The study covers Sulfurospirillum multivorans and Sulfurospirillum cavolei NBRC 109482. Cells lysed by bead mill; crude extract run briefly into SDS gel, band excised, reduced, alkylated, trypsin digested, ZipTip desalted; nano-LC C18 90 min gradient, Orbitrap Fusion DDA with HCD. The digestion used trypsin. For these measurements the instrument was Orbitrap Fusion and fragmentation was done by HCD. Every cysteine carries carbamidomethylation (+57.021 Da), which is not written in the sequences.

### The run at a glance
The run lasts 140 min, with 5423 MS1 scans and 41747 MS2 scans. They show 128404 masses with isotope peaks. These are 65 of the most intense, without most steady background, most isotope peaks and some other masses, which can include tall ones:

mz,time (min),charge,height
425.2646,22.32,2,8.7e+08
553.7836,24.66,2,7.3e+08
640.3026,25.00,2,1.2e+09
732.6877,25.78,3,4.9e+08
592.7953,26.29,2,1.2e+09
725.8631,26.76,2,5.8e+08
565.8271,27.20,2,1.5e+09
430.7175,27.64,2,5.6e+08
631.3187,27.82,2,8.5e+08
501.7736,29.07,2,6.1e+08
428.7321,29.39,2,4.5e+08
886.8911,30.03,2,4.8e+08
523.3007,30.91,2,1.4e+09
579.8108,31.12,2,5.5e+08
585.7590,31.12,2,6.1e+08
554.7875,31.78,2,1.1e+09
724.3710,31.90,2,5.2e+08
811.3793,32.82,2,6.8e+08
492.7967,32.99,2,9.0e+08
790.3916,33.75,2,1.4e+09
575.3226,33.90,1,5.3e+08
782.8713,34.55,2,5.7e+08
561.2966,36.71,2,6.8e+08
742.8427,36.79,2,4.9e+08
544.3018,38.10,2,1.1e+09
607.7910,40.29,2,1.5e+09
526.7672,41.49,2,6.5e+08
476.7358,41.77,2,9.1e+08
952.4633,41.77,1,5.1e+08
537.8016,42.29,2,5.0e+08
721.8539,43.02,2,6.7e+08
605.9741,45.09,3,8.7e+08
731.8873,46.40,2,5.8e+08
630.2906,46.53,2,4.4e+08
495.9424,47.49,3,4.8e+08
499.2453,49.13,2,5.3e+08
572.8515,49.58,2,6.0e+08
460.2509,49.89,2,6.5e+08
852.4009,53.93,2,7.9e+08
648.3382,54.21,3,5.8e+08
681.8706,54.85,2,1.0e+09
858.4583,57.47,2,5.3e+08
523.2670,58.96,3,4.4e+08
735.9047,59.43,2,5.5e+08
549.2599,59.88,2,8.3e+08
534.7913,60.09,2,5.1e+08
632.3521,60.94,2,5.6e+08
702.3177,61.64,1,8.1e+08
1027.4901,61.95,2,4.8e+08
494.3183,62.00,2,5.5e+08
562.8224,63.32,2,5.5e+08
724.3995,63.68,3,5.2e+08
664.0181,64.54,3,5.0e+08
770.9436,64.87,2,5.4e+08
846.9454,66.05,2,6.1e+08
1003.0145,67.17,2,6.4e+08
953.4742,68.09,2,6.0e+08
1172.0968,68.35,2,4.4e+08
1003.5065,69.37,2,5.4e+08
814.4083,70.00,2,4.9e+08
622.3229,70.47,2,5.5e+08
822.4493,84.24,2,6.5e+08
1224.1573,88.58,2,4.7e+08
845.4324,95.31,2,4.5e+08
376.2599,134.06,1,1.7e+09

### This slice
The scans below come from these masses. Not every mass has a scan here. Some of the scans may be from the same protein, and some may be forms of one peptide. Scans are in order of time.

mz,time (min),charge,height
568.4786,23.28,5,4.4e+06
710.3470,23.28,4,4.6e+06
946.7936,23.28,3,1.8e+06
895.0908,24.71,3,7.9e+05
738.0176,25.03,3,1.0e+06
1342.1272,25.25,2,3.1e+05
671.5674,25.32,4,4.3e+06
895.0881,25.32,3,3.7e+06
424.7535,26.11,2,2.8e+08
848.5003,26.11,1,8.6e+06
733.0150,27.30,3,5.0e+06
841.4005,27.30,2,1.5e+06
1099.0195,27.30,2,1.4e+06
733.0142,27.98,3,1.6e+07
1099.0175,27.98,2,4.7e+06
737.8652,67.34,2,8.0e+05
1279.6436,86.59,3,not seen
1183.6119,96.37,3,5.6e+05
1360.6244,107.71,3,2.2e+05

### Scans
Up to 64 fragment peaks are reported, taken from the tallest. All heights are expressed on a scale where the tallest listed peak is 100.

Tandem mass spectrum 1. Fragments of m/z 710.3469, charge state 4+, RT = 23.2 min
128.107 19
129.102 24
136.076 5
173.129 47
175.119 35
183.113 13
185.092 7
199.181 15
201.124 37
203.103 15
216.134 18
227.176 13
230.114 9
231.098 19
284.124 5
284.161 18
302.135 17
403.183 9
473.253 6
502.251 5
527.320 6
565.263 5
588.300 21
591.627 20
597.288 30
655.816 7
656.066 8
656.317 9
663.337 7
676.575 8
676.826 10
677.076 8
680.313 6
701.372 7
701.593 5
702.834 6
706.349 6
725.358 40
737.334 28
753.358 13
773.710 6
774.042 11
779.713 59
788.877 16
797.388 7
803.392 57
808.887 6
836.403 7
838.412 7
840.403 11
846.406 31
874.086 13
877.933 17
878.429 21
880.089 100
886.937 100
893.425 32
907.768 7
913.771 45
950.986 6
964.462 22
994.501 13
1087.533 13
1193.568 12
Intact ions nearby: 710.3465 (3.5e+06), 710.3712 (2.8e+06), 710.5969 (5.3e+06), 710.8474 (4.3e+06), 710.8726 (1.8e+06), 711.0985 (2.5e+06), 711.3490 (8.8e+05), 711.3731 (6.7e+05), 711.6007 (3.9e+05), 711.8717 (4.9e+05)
Best hit: VTTEAYGESKPVATNDTEAGRSENRR
Estimated confidence: confident, 99%
Not ruled out: n/a
From: Outer membrane peptidoglycan-binding protein (SMUL_2633, A0AA86ANZ5)
Fragment ions: 136.08 = immonium Y; 173.13 = a2; 175.12 = y1; 183.11 = b2-H2O; 185.09 = internal TT-H2O; 201.12 = b2; 203.10 = internal TT; 216.13 = internal SK; 231.10 = internal TE; 284.12 = internal TEA-H2O; 284.16 = b3-H2O; 302.14 = internal TEA; 403.18 = internal TTEA; 473.25 = y8^2; 502.25 = b5; 588.30 = y10^2; 591.63 = y16^3; 663.34 = y18^3; 702.83 = y12^2; 706.35 = y19^3; 725.36 = y20^3; 753.36 = y13^2; 779.71 = y21^3; 788.88 = y14^2; 803.39 = y22^3; 838.41 = y15^2; 846.41 = y23^3; 877.93 = y16-H2O^2; 878.43 = y16-NH3^2; 880.09 = y24^3; 886.94 = y16^2; 913.77 = y25^3; 950.99 = y17^2; 994.50 = y18^2; 1087.53 = y20^2

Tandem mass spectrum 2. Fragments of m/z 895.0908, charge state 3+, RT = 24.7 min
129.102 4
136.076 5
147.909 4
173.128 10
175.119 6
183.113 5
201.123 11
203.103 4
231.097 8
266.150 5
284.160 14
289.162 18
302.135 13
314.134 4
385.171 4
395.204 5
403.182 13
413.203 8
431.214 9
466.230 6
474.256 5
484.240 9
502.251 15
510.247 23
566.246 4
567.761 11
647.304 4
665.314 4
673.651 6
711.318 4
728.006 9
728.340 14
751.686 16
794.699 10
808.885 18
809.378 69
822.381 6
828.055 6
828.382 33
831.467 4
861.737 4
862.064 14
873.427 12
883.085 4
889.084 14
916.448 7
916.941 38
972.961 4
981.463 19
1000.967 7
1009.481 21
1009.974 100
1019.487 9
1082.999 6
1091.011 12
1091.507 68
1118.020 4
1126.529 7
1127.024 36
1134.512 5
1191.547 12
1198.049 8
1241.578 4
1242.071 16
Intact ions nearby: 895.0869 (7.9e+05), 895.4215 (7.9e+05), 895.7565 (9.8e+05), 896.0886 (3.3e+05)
Relative to scan 1, this peptide measures about 155.11 Da lighter. The peaks in common include that scan's b2, b5 and y1. Shifted by that mass, divided by the ion's charge: that scan's y14^2 to 711.32 (y13^2 here), y16^2 to 809.38 (y15^2 here), y17^2 to 873.43 (y16^2 here), y18^2 to 916.94 (y17^2 here), y20^2 to 1009.97 (y19^2 here).
Best hit: VTTEAYGESKPVATN[+0.9840]DTEAGRSENR
Estimated confidence: confident, 98%
Not ruled out: n/a
From: Outer membrane peptidoglycan-binding protein (SMUL_2633, A0AA86ANZ5)
Fragment ions: 136.08 = immonium Y; 173.13 = a2; 175.12 = y1; 183.11 = b2-H2O; 201.12 = b2; 203.10 = internal TT; 231.10 = internal TE; 284.16 = b3-H2O; 289.16 = y2; 302.14 = internal TEA; 395.20 = y7^2; 403.18 = internal TTEA; 413.20 = b4-H2O; 431.21 = b4; 474.26 = a5; 484.24 = b5-H2O; 502.25 = b5; 510.25 = y9^2; 567.76 = y10^2; 647.30 = b6-H2O; 665.31 = b6; 711.32 = y13^2; 794.70 = y22^3; 809.38 = y15^2; 828.38 = y23^3; 862.06 = y24^3; 873.43 = y16^2; 889.08 = precursor-H2O^3; 916.94 = y17^2; 981.46 = y18^2; 1000.97 = y19-H2O^2; 1009.97 = y19^2; 1019.49 = y9; 1083.00 = y20-NH3^2; 1091.51 = y20^2; 1118.02 = y21-H2O^2; 1127.02 = y21^2; 1134.51 = y10; 1191.55 = y22^2; 1198.05 = b23^2; 1242.07 = y23^2

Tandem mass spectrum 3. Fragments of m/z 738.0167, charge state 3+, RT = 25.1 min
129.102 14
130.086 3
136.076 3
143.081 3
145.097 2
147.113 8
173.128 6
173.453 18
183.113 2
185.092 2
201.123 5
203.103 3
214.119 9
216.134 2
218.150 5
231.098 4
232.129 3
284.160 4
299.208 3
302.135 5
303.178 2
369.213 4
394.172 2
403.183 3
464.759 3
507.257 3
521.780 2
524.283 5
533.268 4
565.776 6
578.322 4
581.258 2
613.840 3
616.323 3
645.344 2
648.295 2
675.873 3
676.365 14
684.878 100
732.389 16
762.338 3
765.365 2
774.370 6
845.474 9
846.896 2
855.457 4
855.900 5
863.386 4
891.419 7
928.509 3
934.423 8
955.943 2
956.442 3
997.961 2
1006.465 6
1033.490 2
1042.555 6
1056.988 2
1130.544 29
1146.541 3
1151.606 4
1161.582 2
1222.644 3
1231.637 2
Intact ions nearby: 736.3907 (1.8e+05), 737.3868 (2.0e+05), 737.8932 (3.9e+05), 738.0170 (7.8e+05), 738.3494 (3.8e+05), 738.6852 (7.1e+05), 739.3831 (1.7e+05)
Best hit: no peptide assigned

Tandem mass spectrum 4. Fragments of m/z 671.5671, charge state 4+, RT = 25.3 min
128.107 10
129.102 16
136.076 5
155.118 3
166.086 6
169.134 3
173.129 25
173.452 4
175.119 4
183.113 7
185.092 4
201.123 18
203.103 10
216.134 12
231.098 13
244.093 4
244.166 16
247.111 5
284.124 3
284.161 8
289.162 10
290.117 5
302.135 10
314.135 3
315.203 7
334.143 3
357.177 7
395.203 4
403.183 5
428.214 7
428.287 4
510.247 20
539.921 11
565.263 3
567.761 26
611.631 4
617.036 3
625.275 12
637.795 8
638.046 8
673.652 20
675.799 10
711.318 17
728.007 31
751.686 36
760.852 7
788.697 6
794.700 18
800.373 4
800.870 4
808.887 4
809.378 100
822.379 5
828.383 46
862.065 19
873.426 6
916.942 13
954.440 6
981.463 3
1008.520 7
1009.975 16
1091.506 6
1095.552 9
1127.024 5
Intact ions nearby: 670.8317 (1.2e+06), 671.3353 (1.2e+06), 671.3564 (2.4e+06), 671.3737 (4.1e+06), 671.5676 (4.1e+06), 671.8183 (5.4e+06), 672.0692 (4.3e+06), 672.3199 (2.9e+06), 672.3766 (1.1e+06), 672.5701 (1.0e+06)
Same neutral mass as scan 2, at another charge. The peaks in common include scan 2's y17^2, y18^2, y19^2, y20^2, y21^2, y22^3, y23^3 and y24^3.
Best hit: VTTEAYGESKPVATN[+0.9840]DTEAGRSENR
Estimated confidence: confident, 99%
Not ruled out: n/a
From: Outer membrane peptidoglycan-binding protein (SMUL_2633, A0AA86ANZ5)
Fragment ions: 136.08 = immonium Y; 173.13 = a2; 175.12 = y1; 183.11 = b2-H2O; 185.09 = internal TT-H2O; 201.12 = b2; 203.10 = internal TT; 216.13 = internal SK; 231.10 = internal TE; 244.09 = internal EN; 284.12 = internal TEA-H2O; 284.16 = b3-H2O; 289.16 = y2; 302.14 = internal TEA; 395.20 = y7^2; 403.18 = internal TTEA; 510.25 = y9^2; 539.92 = y15^3; 567.76 = y10^2; 611.63 = y17^3; 625.28 = y11^2; 673.65 = y19^3; 675.80 = y12^2; 711.32 = y13^2; 728.01 = y20^3; 751.69 = y21^3; 760.85 = y14^2; 794.70 = y22^3; 800.37 = y15-H2O^2; 800.87 = y15-NH3^2; 809.38 = y15^2; 828.38 = y23^3; 862.07 = y24^3; 873.43 = y16^2; 916.94 = y17^2; 981.46 = y18^2; 1009.98 = y19^2; 1091.51 = y20^2; 1127.02 = y21^2

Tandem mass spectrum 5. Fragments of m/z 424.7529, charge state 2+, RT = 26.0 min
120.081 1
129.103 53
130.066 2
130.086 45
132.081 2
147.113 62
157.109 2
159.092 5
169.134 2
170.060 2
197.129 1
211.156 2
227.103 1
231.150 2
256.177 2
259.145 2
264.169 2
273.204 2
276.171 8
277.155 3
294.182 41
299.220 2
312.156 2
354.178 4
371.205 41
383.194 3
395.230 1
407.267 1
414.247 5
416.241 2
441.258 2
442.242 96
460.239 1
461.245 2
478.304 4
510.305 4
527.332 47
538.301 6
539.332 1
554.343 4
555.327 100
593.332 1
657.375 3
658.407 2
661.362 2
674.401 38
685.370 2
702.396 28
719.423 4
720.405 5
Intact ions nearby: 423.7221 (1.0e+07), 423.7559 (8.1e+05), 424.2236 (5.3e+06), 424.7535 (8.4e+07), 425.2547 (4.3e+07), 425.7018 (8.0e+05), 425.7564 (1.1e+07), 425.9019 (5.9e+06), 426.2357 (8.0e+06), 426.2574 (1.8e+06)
Best hit: RVDAIFK
Estimated confidence: confident, 99%
Not ruled out: n/a
From: Outer membrane peptidoglycan-binding protein (SMUL_2633, A0AA86ANZ5)
Fragment ions: 120.08 = immonium F; 129.10 = y1-H2O; 130.09 = y1-NH3; 147.11 = y1; 256.18 = b2; 276.17 = y2-H2O; 277.16 = y2-NH3; 294.18 = y2; 354.18 = b3-NH3; 371.21 = b3; 407.27 = y3; 414.25 = a4; 416.24 = precursor-NH3^2; 442.24 = b4; 478.30 = y4; 527.33 = a5; 538.30 = b5-NH3; 555.33 = b5; 593.33 = y5; 674.40 = a6; 685.37 = b6-NH3; 702.40 = b6

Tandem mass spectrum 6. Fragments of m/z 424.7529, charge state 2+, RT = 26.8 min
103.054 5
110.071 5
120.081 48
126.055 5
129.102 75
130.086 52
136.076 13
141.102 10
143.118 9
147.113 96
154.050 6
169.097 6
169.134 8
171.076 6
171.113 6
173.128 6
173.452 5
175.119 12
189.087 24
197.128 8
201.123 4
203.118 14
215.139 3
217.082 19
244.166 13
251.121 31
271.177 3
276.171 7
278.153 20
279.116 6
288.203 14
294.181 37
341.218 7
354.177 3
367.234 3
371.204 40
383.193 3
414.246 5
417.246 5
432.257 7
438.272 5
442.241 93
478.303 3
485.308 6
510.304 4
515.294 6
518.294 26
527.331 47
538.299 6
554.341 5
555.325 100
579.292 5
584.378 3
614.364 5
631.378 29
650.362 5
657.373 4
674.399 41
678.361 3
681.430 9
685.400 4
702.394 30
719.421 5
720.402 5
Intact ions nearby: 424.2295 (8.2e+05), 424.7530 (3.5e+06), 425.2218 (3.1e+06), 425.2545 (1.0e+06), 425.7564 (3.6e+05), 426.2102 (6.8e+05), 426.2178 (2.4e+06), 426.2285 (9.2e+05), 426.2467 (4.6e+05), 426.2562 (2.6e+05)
Same precursor as scan 5. Shared peaks include that scan's b3, b4, b5, b6, y1, y2 and y4.
Best hit: RVDAIFK
Estimated confidence: confident, 98%
Not ruled out: n/a
From: Outer membrane peptidoglycan-binding protein (SMUL_2633, A0AA86ANZ5)
Fragment ions: 120.08 = immonium F; 129.10 = y1-H2O; 130.09 = y1-NH3; 147.11 = y1; 276.17 = y2-H2O; 294.18 = y2; 354.18 = b3-NH3; 371.20 = b3; 414.25 = a4; 442.24 = b4; 478.30 = y4; 527.33 = a5; 538.30 = b5-NH3; 555.33 = b5; 674.40 = a6; 702.39 = b6

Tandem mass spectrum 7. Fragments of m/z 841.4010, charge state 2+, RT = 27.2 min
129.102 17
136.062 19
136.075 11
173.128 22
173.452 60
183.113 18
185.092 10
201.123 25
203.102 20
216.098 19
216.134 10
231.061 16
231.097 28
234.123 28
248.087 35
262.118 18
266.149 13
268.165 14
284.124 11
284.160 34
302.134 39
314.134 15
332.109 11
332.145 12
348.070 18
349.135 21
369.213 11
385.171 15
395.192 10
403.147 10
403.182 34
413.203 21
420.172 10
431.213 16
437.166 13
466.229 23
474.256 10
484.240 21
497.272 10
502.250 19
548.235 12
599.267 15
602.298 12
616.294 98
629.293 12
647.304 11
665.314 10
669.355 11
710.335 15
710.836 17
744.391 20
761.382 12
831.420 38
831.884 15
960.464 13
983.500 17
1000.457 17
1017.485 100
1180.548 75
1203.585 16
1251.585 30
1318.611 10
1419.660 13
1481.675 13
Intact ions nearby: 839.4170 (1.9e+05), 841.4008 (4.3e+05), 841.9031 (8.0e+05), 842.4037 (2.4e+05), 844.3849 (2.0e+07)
Relative to scan 2, the neutral mass is about 1001.46 Da lighter. Recurring here: that scan's b2, b4, b5 and b6.
Best hit: VTTEAYGESKPVATND
Estimated confidence: confident, 99%
Not ruled out: n/a
From: Outer membrane peptidoglycan-binding protein (SMUL_2633, A0AA86ANZ5)
Fragment ions: 136.08 = immonium Y; 173.13 = a2; 183.11 = b2-H2O; 185.09 = internal TT-H2O; 201.12 = b2; 203.10 = internal TT; 216.10 = internal TN; 216.13 = internal SK; 231.06 = y2-NH3; 231.10 = internal TE; 248.09 = y2; 268.17 = internal PVA; 284.12 = internal TEA-H2O; 284.16 = b3-H2O; 302.13 = internal TEA; 314.13 = internal TTE-H2O; 332.11 = y3-NH3; 332.15 = internal TTE; 349.14 = y3; 369.21 = internal PVAT; 403.15 = y4-NH3; 403.18 = internal TTEA; 413.20 = b4-H2O; 420.17 = y4; 431.21 = b4; 437.17 = internal YGES; 474.26 = a5; 484.24 = b5-H2O; 502.25 = b5; 599.27 = y6-NH3; 616.29 = y6; 647.30 = b6-H2O; 665.31 = b6; 744.39 = y7; 831.42 = y8; 960.46 = y9; 1000.46 = y10-NH3; 1017.49 = y10; 1180.55 = y11; 1251.59 = y12; 1481.68 = y14

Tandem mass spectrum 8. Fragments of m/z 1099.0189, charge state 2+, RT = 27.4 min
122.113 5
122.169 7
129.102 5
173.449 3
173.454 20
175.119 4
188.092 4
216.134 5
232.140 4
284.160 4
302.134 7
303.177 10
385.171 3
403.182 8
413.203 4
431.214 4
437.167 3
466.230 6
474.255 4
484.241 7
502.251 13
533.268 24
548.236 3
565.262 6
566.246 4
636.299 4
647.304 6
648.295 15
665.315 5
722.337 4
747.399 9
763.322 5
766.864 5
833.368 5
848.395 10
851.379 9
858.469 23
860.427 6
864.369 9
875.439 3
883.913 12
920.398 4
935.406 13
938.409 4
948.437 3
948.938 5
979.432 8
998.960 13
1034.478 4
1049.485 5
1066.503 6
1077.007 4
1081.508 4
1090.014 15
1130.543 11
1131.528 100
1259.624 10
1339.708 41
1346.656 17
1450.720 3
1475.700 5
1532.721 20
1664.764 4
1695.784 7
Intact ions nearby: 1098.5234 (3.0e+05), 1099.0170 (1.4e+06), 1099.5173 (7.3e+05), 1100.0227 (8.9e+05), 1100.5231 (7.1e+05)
Against scan 4, this peptide measures about 486.22 Da lighter. The peaks in common include that scan's y1. Moved by the same mass, divided by the ion's charge: scan 4's y19^2 to 766.86 (y15^2 here), y20^2 to 848.40 (y16^2 here), y21^2 to 883.91 (y17^2 here).
Best hit: VTTEAYGESKPVATN[+0.9840]DTEAGR
Estimated confidence: confident, 99%
Not ruled out: n/a
From: Outer membrane peptidoglycan-binding protein (SMUL_2633, A0AA86ANZ5)
Fragment ions: 175.12 = y1; 216.13 = internal SK; 232.14 = y2; 284.16 = b3-H2O; 302.13 = internal TEA; 303.18 = y3; 403.18 = internal TTEA; 413.20 = b4-H2O; 431.21 = b4; 437.17 = internal YGES; 474.26 = a5; 484.24 = b5-H2O; 502.25 = b5; 533.27 = y5; 647.30 = b6-H2O; 648.30 = y6; 665.32 = b6; 722.34 = b7; 763.32 = y7; 766.86 = y15^2; 833.37 = b8-H2O; 848.40 = y16^2; 851.38 = b8; 864.37 = y8; 883.91 = y17^2; 920.40 = b9-H2O; 935.41 = y9; 938.41 = b9; 948.44 = y18^2; 948.94 = y18^2 iso1; 998.96 = y19^2; 1034.48 = y10; 1049.49 = y20^2; 1066.50 = b10; 1090.01 = precursor-H2O^2; 1131.53 = y11; 1259.62 = y12; 1346.66 = y13; 1475.70 = y14; 1532.72 = y15; 1664.76 = b16; 1695.78 = y16

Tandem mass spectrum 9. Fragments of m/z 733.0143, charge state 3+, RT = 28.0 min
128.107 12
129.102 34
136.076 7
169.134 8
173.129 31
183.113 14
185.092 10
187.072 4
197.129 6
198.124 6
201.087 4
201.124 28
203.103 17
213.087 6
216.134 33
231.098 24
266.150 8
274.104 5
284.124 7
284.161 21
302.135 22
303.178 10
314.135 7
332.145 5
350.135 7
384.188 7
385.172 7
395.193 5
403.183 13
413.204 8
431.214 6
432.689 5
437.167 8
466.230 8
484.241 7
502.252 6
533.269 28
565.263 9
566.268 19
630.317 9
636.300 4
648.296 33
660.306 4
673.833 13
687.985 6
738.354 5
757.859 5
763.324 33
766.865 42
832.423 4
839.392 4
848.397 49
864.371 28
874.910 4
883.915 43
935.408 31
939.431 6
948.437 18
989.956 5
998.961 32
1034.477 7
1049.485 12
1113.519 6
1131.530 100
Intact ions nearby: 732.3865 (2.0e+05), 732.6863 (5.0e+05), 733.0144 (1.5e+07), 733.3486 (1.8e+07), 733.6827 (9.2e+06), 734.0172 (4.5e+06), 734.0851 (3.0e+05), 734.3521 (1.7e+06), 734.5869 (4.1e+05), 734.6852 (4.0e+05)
Same neutral mass as scan 8, at another charge. The peaks in common include that scan's y10, y11, y15^2, y16^2, y17^2, y18^2, y19^2 and y20^2.
Best hit: VTTEAYGESKPVATN[+0.9840]DTEAGR
Estimated confidence: confident, 99%
Not ruled out: n/a
From: Outer membrane peptidoglycan-binding protein (SMUL_2633, A0AA86ANZ5)
Fragment ions: 136.08 = immonium Y; 169.13 = internal PV-CO; 173.13 = a2; 183.11 = b2-H2O; 185.09 = internal TT-H2O; 187.07 = internal GE; 197.13 = internal PV; 198.12 = internal SK-H2O; 201.09 = internal EA; 201.12 = b2; 203.10 = internal TT; 213.09 = internal TE-H2O; 216.13 = internal SK; 231.10 = internal TE; 274.10 = internal GES; 284.12 = internal TEA-H2O; 284.16 = b3-H2O; 302.14 = internal TEA; 303.18 = y3; 314.14 = internal TTE-H2O; 332.15 = internal TTE; 350.14 = internal YGE; 403.18 = internal TTEA; 413.20 = b4-H2O; 431.21 = b4; 432.69 = y8^2; 437.17 = internal YGES; 484.24 = b5-H2O; 502.25 = b5; 533.27 = y5; 566.27 = y11^2; 630.32 = y12^2; 648.30 = y6; 673.83 = y13^2; 738.35 = y14^2; 757.86 = y15-H2O^2; 763.32 = y7; 766.87 = y15^2; 839.39 = y16-H2O^2; 848.40 = y16^2; 864.37 = y8; 883.92 = y17^2; 935.41 = y9; 948.44 = y18^2; 989.96 = y19-H2O^2; 998.96 = y19^2; 1034.48 = y10; 1049.49 = y20^2; 1113.52 = y11-H2O; 1131.53 = y11

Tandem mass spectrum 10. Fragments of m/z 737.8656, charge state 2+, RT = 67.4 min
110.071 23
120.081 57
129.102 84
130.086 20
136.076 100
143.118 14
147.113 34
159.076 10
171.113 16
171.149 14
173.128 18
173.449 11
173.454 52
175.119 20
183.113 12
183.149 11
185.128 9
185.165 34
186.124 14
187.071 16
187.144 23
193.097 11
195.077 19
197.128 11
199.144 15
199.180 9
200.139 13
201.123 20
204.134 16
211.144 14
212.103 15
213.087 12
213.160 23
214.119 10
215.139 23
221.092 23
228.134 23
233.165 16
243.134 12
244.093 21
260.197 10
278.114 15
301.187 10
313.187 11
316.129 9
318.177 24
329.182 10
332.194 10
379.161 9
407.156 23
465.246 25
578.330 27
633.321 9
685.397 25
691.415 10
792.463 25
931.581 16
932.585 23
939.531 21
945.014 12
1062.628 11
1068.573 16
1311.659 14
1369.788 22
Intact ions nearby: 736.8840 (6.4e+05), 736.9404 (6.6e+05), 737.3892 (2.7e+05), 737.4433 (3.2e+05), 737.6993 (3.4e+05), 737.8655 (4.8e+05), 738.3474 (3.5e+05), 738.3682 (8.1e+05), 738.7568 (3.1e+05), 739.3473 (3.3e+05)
Best hit: YGGEEFTILFNGK
Estimated confidence: confident, 99%
Not ruled out: n/a
From: diguanylate cyclase (SMUL_2398, A0AA86ANB4)
Fragment ions: 120.08 = immonium F; 129.10 = y1-H2O; 130.09 = y1-NH3; 136.08 = immonium Y; 147.11 = y1; 186.12 = y2-H2O; 193.10 = a2; 204.13 = y2; 221.09 = b2; 244.09 = internal GGE; 278.11 = b3; 318.18 = y3; 379.16 = a4; 407.16 = b4; 465.25 = y4; 578.33 = y5; 691.42 = y6; 792.46 = y7; 939.53 = y8; 1068.57 = y9; 1311.66 = y12

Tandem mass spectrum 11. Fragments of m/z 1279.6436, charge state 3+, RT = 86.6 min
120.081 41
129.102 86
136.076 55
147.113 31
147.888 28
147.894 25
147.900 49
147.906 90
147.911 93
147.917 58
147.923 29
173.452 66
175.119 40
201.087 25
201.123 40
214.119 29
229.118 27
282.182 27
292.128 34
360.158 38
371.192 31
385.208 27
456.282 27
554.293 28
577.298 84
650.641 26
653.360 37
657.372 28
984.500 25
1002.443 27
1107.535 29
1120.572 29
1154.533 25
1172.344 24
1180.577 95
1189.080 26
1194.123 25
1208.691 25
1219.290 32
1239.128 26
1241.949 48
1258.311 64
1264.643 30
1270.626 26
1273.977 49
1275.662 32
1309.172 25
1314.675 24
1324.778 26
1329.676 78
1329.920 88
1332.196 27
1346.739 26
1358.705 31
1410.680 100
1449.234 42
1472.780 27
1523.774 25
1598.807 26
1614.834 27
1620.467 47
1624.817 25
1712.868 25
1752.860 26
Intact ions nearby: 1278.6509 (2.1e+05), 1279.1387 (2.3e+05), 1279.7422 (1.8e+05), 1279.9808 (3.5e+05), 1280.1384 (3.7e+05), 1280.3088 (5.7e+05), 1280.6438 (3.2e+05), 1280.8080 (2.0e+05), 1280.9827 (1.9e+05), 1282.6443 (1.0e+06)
Best hit: unknown

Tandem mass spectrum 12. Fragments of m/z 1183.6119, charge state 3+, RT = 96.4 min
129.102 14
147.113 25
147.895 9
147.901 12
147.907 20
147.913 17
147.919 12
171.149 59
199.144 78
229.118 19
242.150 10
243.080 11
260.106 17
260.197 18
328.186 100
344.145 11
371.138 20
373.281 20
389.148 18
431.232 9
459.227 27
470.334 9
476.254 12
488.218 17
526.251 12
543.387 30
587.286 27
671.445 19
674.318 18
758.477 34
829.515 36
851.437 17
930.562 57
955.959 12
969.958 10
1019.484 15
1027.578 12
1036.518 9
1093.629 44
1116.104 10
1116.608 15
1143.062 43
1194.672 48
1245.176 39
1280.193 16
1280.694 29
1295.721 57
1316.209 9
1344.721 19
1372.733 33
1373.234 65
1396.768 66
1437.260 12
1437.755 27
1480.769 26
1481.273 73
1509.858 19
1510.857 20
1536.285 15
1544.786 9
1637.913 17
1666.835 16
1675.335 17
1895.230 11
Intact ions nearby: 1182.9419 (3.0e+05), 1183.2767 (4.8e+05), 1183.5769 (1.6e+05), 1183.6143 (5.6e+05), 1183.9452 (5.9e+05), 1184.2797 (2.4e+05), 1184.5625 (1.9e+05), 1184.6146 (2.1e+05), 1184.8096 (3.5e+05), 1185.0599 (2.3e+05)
Best hit: unidentified

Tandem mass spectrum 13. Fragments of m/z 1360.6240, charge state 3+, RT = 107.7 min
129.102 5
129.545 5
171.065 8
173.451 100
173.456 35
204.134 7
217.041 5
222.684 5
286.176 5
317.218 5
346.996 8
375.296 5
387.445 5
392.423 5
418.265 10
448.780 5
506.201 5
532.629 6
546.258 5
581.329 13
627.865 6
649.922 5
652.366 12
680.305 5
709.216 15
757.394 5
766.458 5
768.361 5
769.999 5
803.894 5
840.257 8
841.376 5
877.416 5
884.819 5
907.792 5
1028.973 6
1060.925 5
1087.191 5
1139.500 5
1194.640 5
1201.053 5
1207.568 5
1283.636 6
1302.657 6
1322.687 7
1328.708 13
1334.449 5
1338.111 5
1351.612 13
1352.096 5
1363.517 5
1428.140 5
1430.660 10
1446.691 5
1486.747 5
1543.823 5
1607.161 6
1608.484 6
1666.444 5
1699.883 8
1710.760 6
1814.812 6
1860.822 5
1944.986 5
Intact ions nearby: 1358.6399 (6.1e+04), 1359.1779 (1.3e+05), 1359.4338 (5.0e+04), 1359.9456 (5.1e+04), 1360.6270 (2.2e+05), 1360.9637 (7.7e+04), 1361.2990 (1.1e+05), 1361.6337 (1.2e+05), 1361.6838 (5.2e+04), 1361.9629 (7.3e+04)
Best hit: unassigned

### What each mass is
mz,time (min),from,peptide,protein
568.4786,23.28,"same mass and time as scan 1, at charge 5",VTTEAYGESKPVATNDTEAGRSENRR,Outer membrane peptidoglycan-binding protein (A0AA86ANZ5)
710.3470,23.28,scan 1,VTTEAYGESKPVATNDTEAGRSENRR,Outer membrane peptidoglycan-binding protein (A0AA86ANZ5)
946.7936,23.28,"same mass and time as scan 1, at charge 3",VTTEAYGESKPVATNDTEAGRSENRR,Outer membrane peptidoglycan-binding protein (A0AA86ANZ5)
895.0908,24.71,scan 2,VTTEAYGESKPVATN[+0.9840]DTEAGRSENR,Outer membrane peptidoglycan-binding protein (A0AA86ANZ5)
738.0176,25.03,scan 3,no label,-
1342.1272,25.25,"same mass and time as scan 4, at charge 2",VTTEAYGESKPVATN[+0.9840]DTEAGRSENR,Outer membrane peptidoglycan-binding protein (A0AA86ANZ5)
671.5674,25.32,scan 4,VTTEAYGESKPVATN[+0.9840]DTEAGRSENR,Outer membrane peptidoglycan-binding protein (A0AA86ANZ5)
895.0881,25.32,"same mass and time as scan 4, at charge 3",VTTEAYGESKPVATN[+0.9840]DTEAGRSENR,Outer membrane peptidoglycan-binding protein (A0AA86ANZ5)
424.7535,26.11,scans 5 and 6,RVDAIFK,Outer membrane peptidoglycan-binding protein (A0AA86ANZ5)
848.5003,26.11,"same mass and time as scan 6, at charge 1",RVDAIFK,Outer membrane peptidoglycan-binding protein (A0AA86ANZ5)
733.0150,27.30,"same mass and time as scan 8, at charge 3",VTTEAYGESKPVATN[+0.9840]DTEAGR,Outer membrane peptidoglycan-binding protein (A0AA86ANZ5)
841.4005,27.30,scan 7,VTTEAYGESKPVATND,Outer membrane peptidoglycan-binding protein (A0AA86ANZ5)
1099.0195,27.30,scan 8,VTTEAYGESKPVATN[+0.9840]DTEAGR,Outer membrane peptidoglycan-binding protein (A0AA86ANZ5)
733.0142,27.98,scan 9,VTTEAYGESKPVATN[+0.9840]DTEAGR,Outer membrane peptidoglycan-binding protein (A0AA86ANZ5)
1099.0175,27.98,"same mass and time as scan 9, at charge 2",VTTEAYGESKPVATN[+0.9840]DTEAGR,Outer membrane peptidoglycan-binding protein (A0AA86ANZ5)
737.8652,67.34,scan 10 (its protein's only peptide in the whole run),YGGEEFTILFNGK,diguanylate cyclase (A0AA86ANB4) (rests on one peptide)
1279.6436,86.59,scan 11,no label,-
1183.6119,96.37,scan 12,no label,-
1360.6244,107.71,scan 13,no label,-

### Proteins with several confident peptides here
- Scans 1, 2, 4, 5, 6, 7, 8 and 9: 5 peptides of Outer membrane peptidoglycan-binding protein (SMUL_2633, A0AA86ANZ5). These scans cover residues 304-335 of its 336 residues.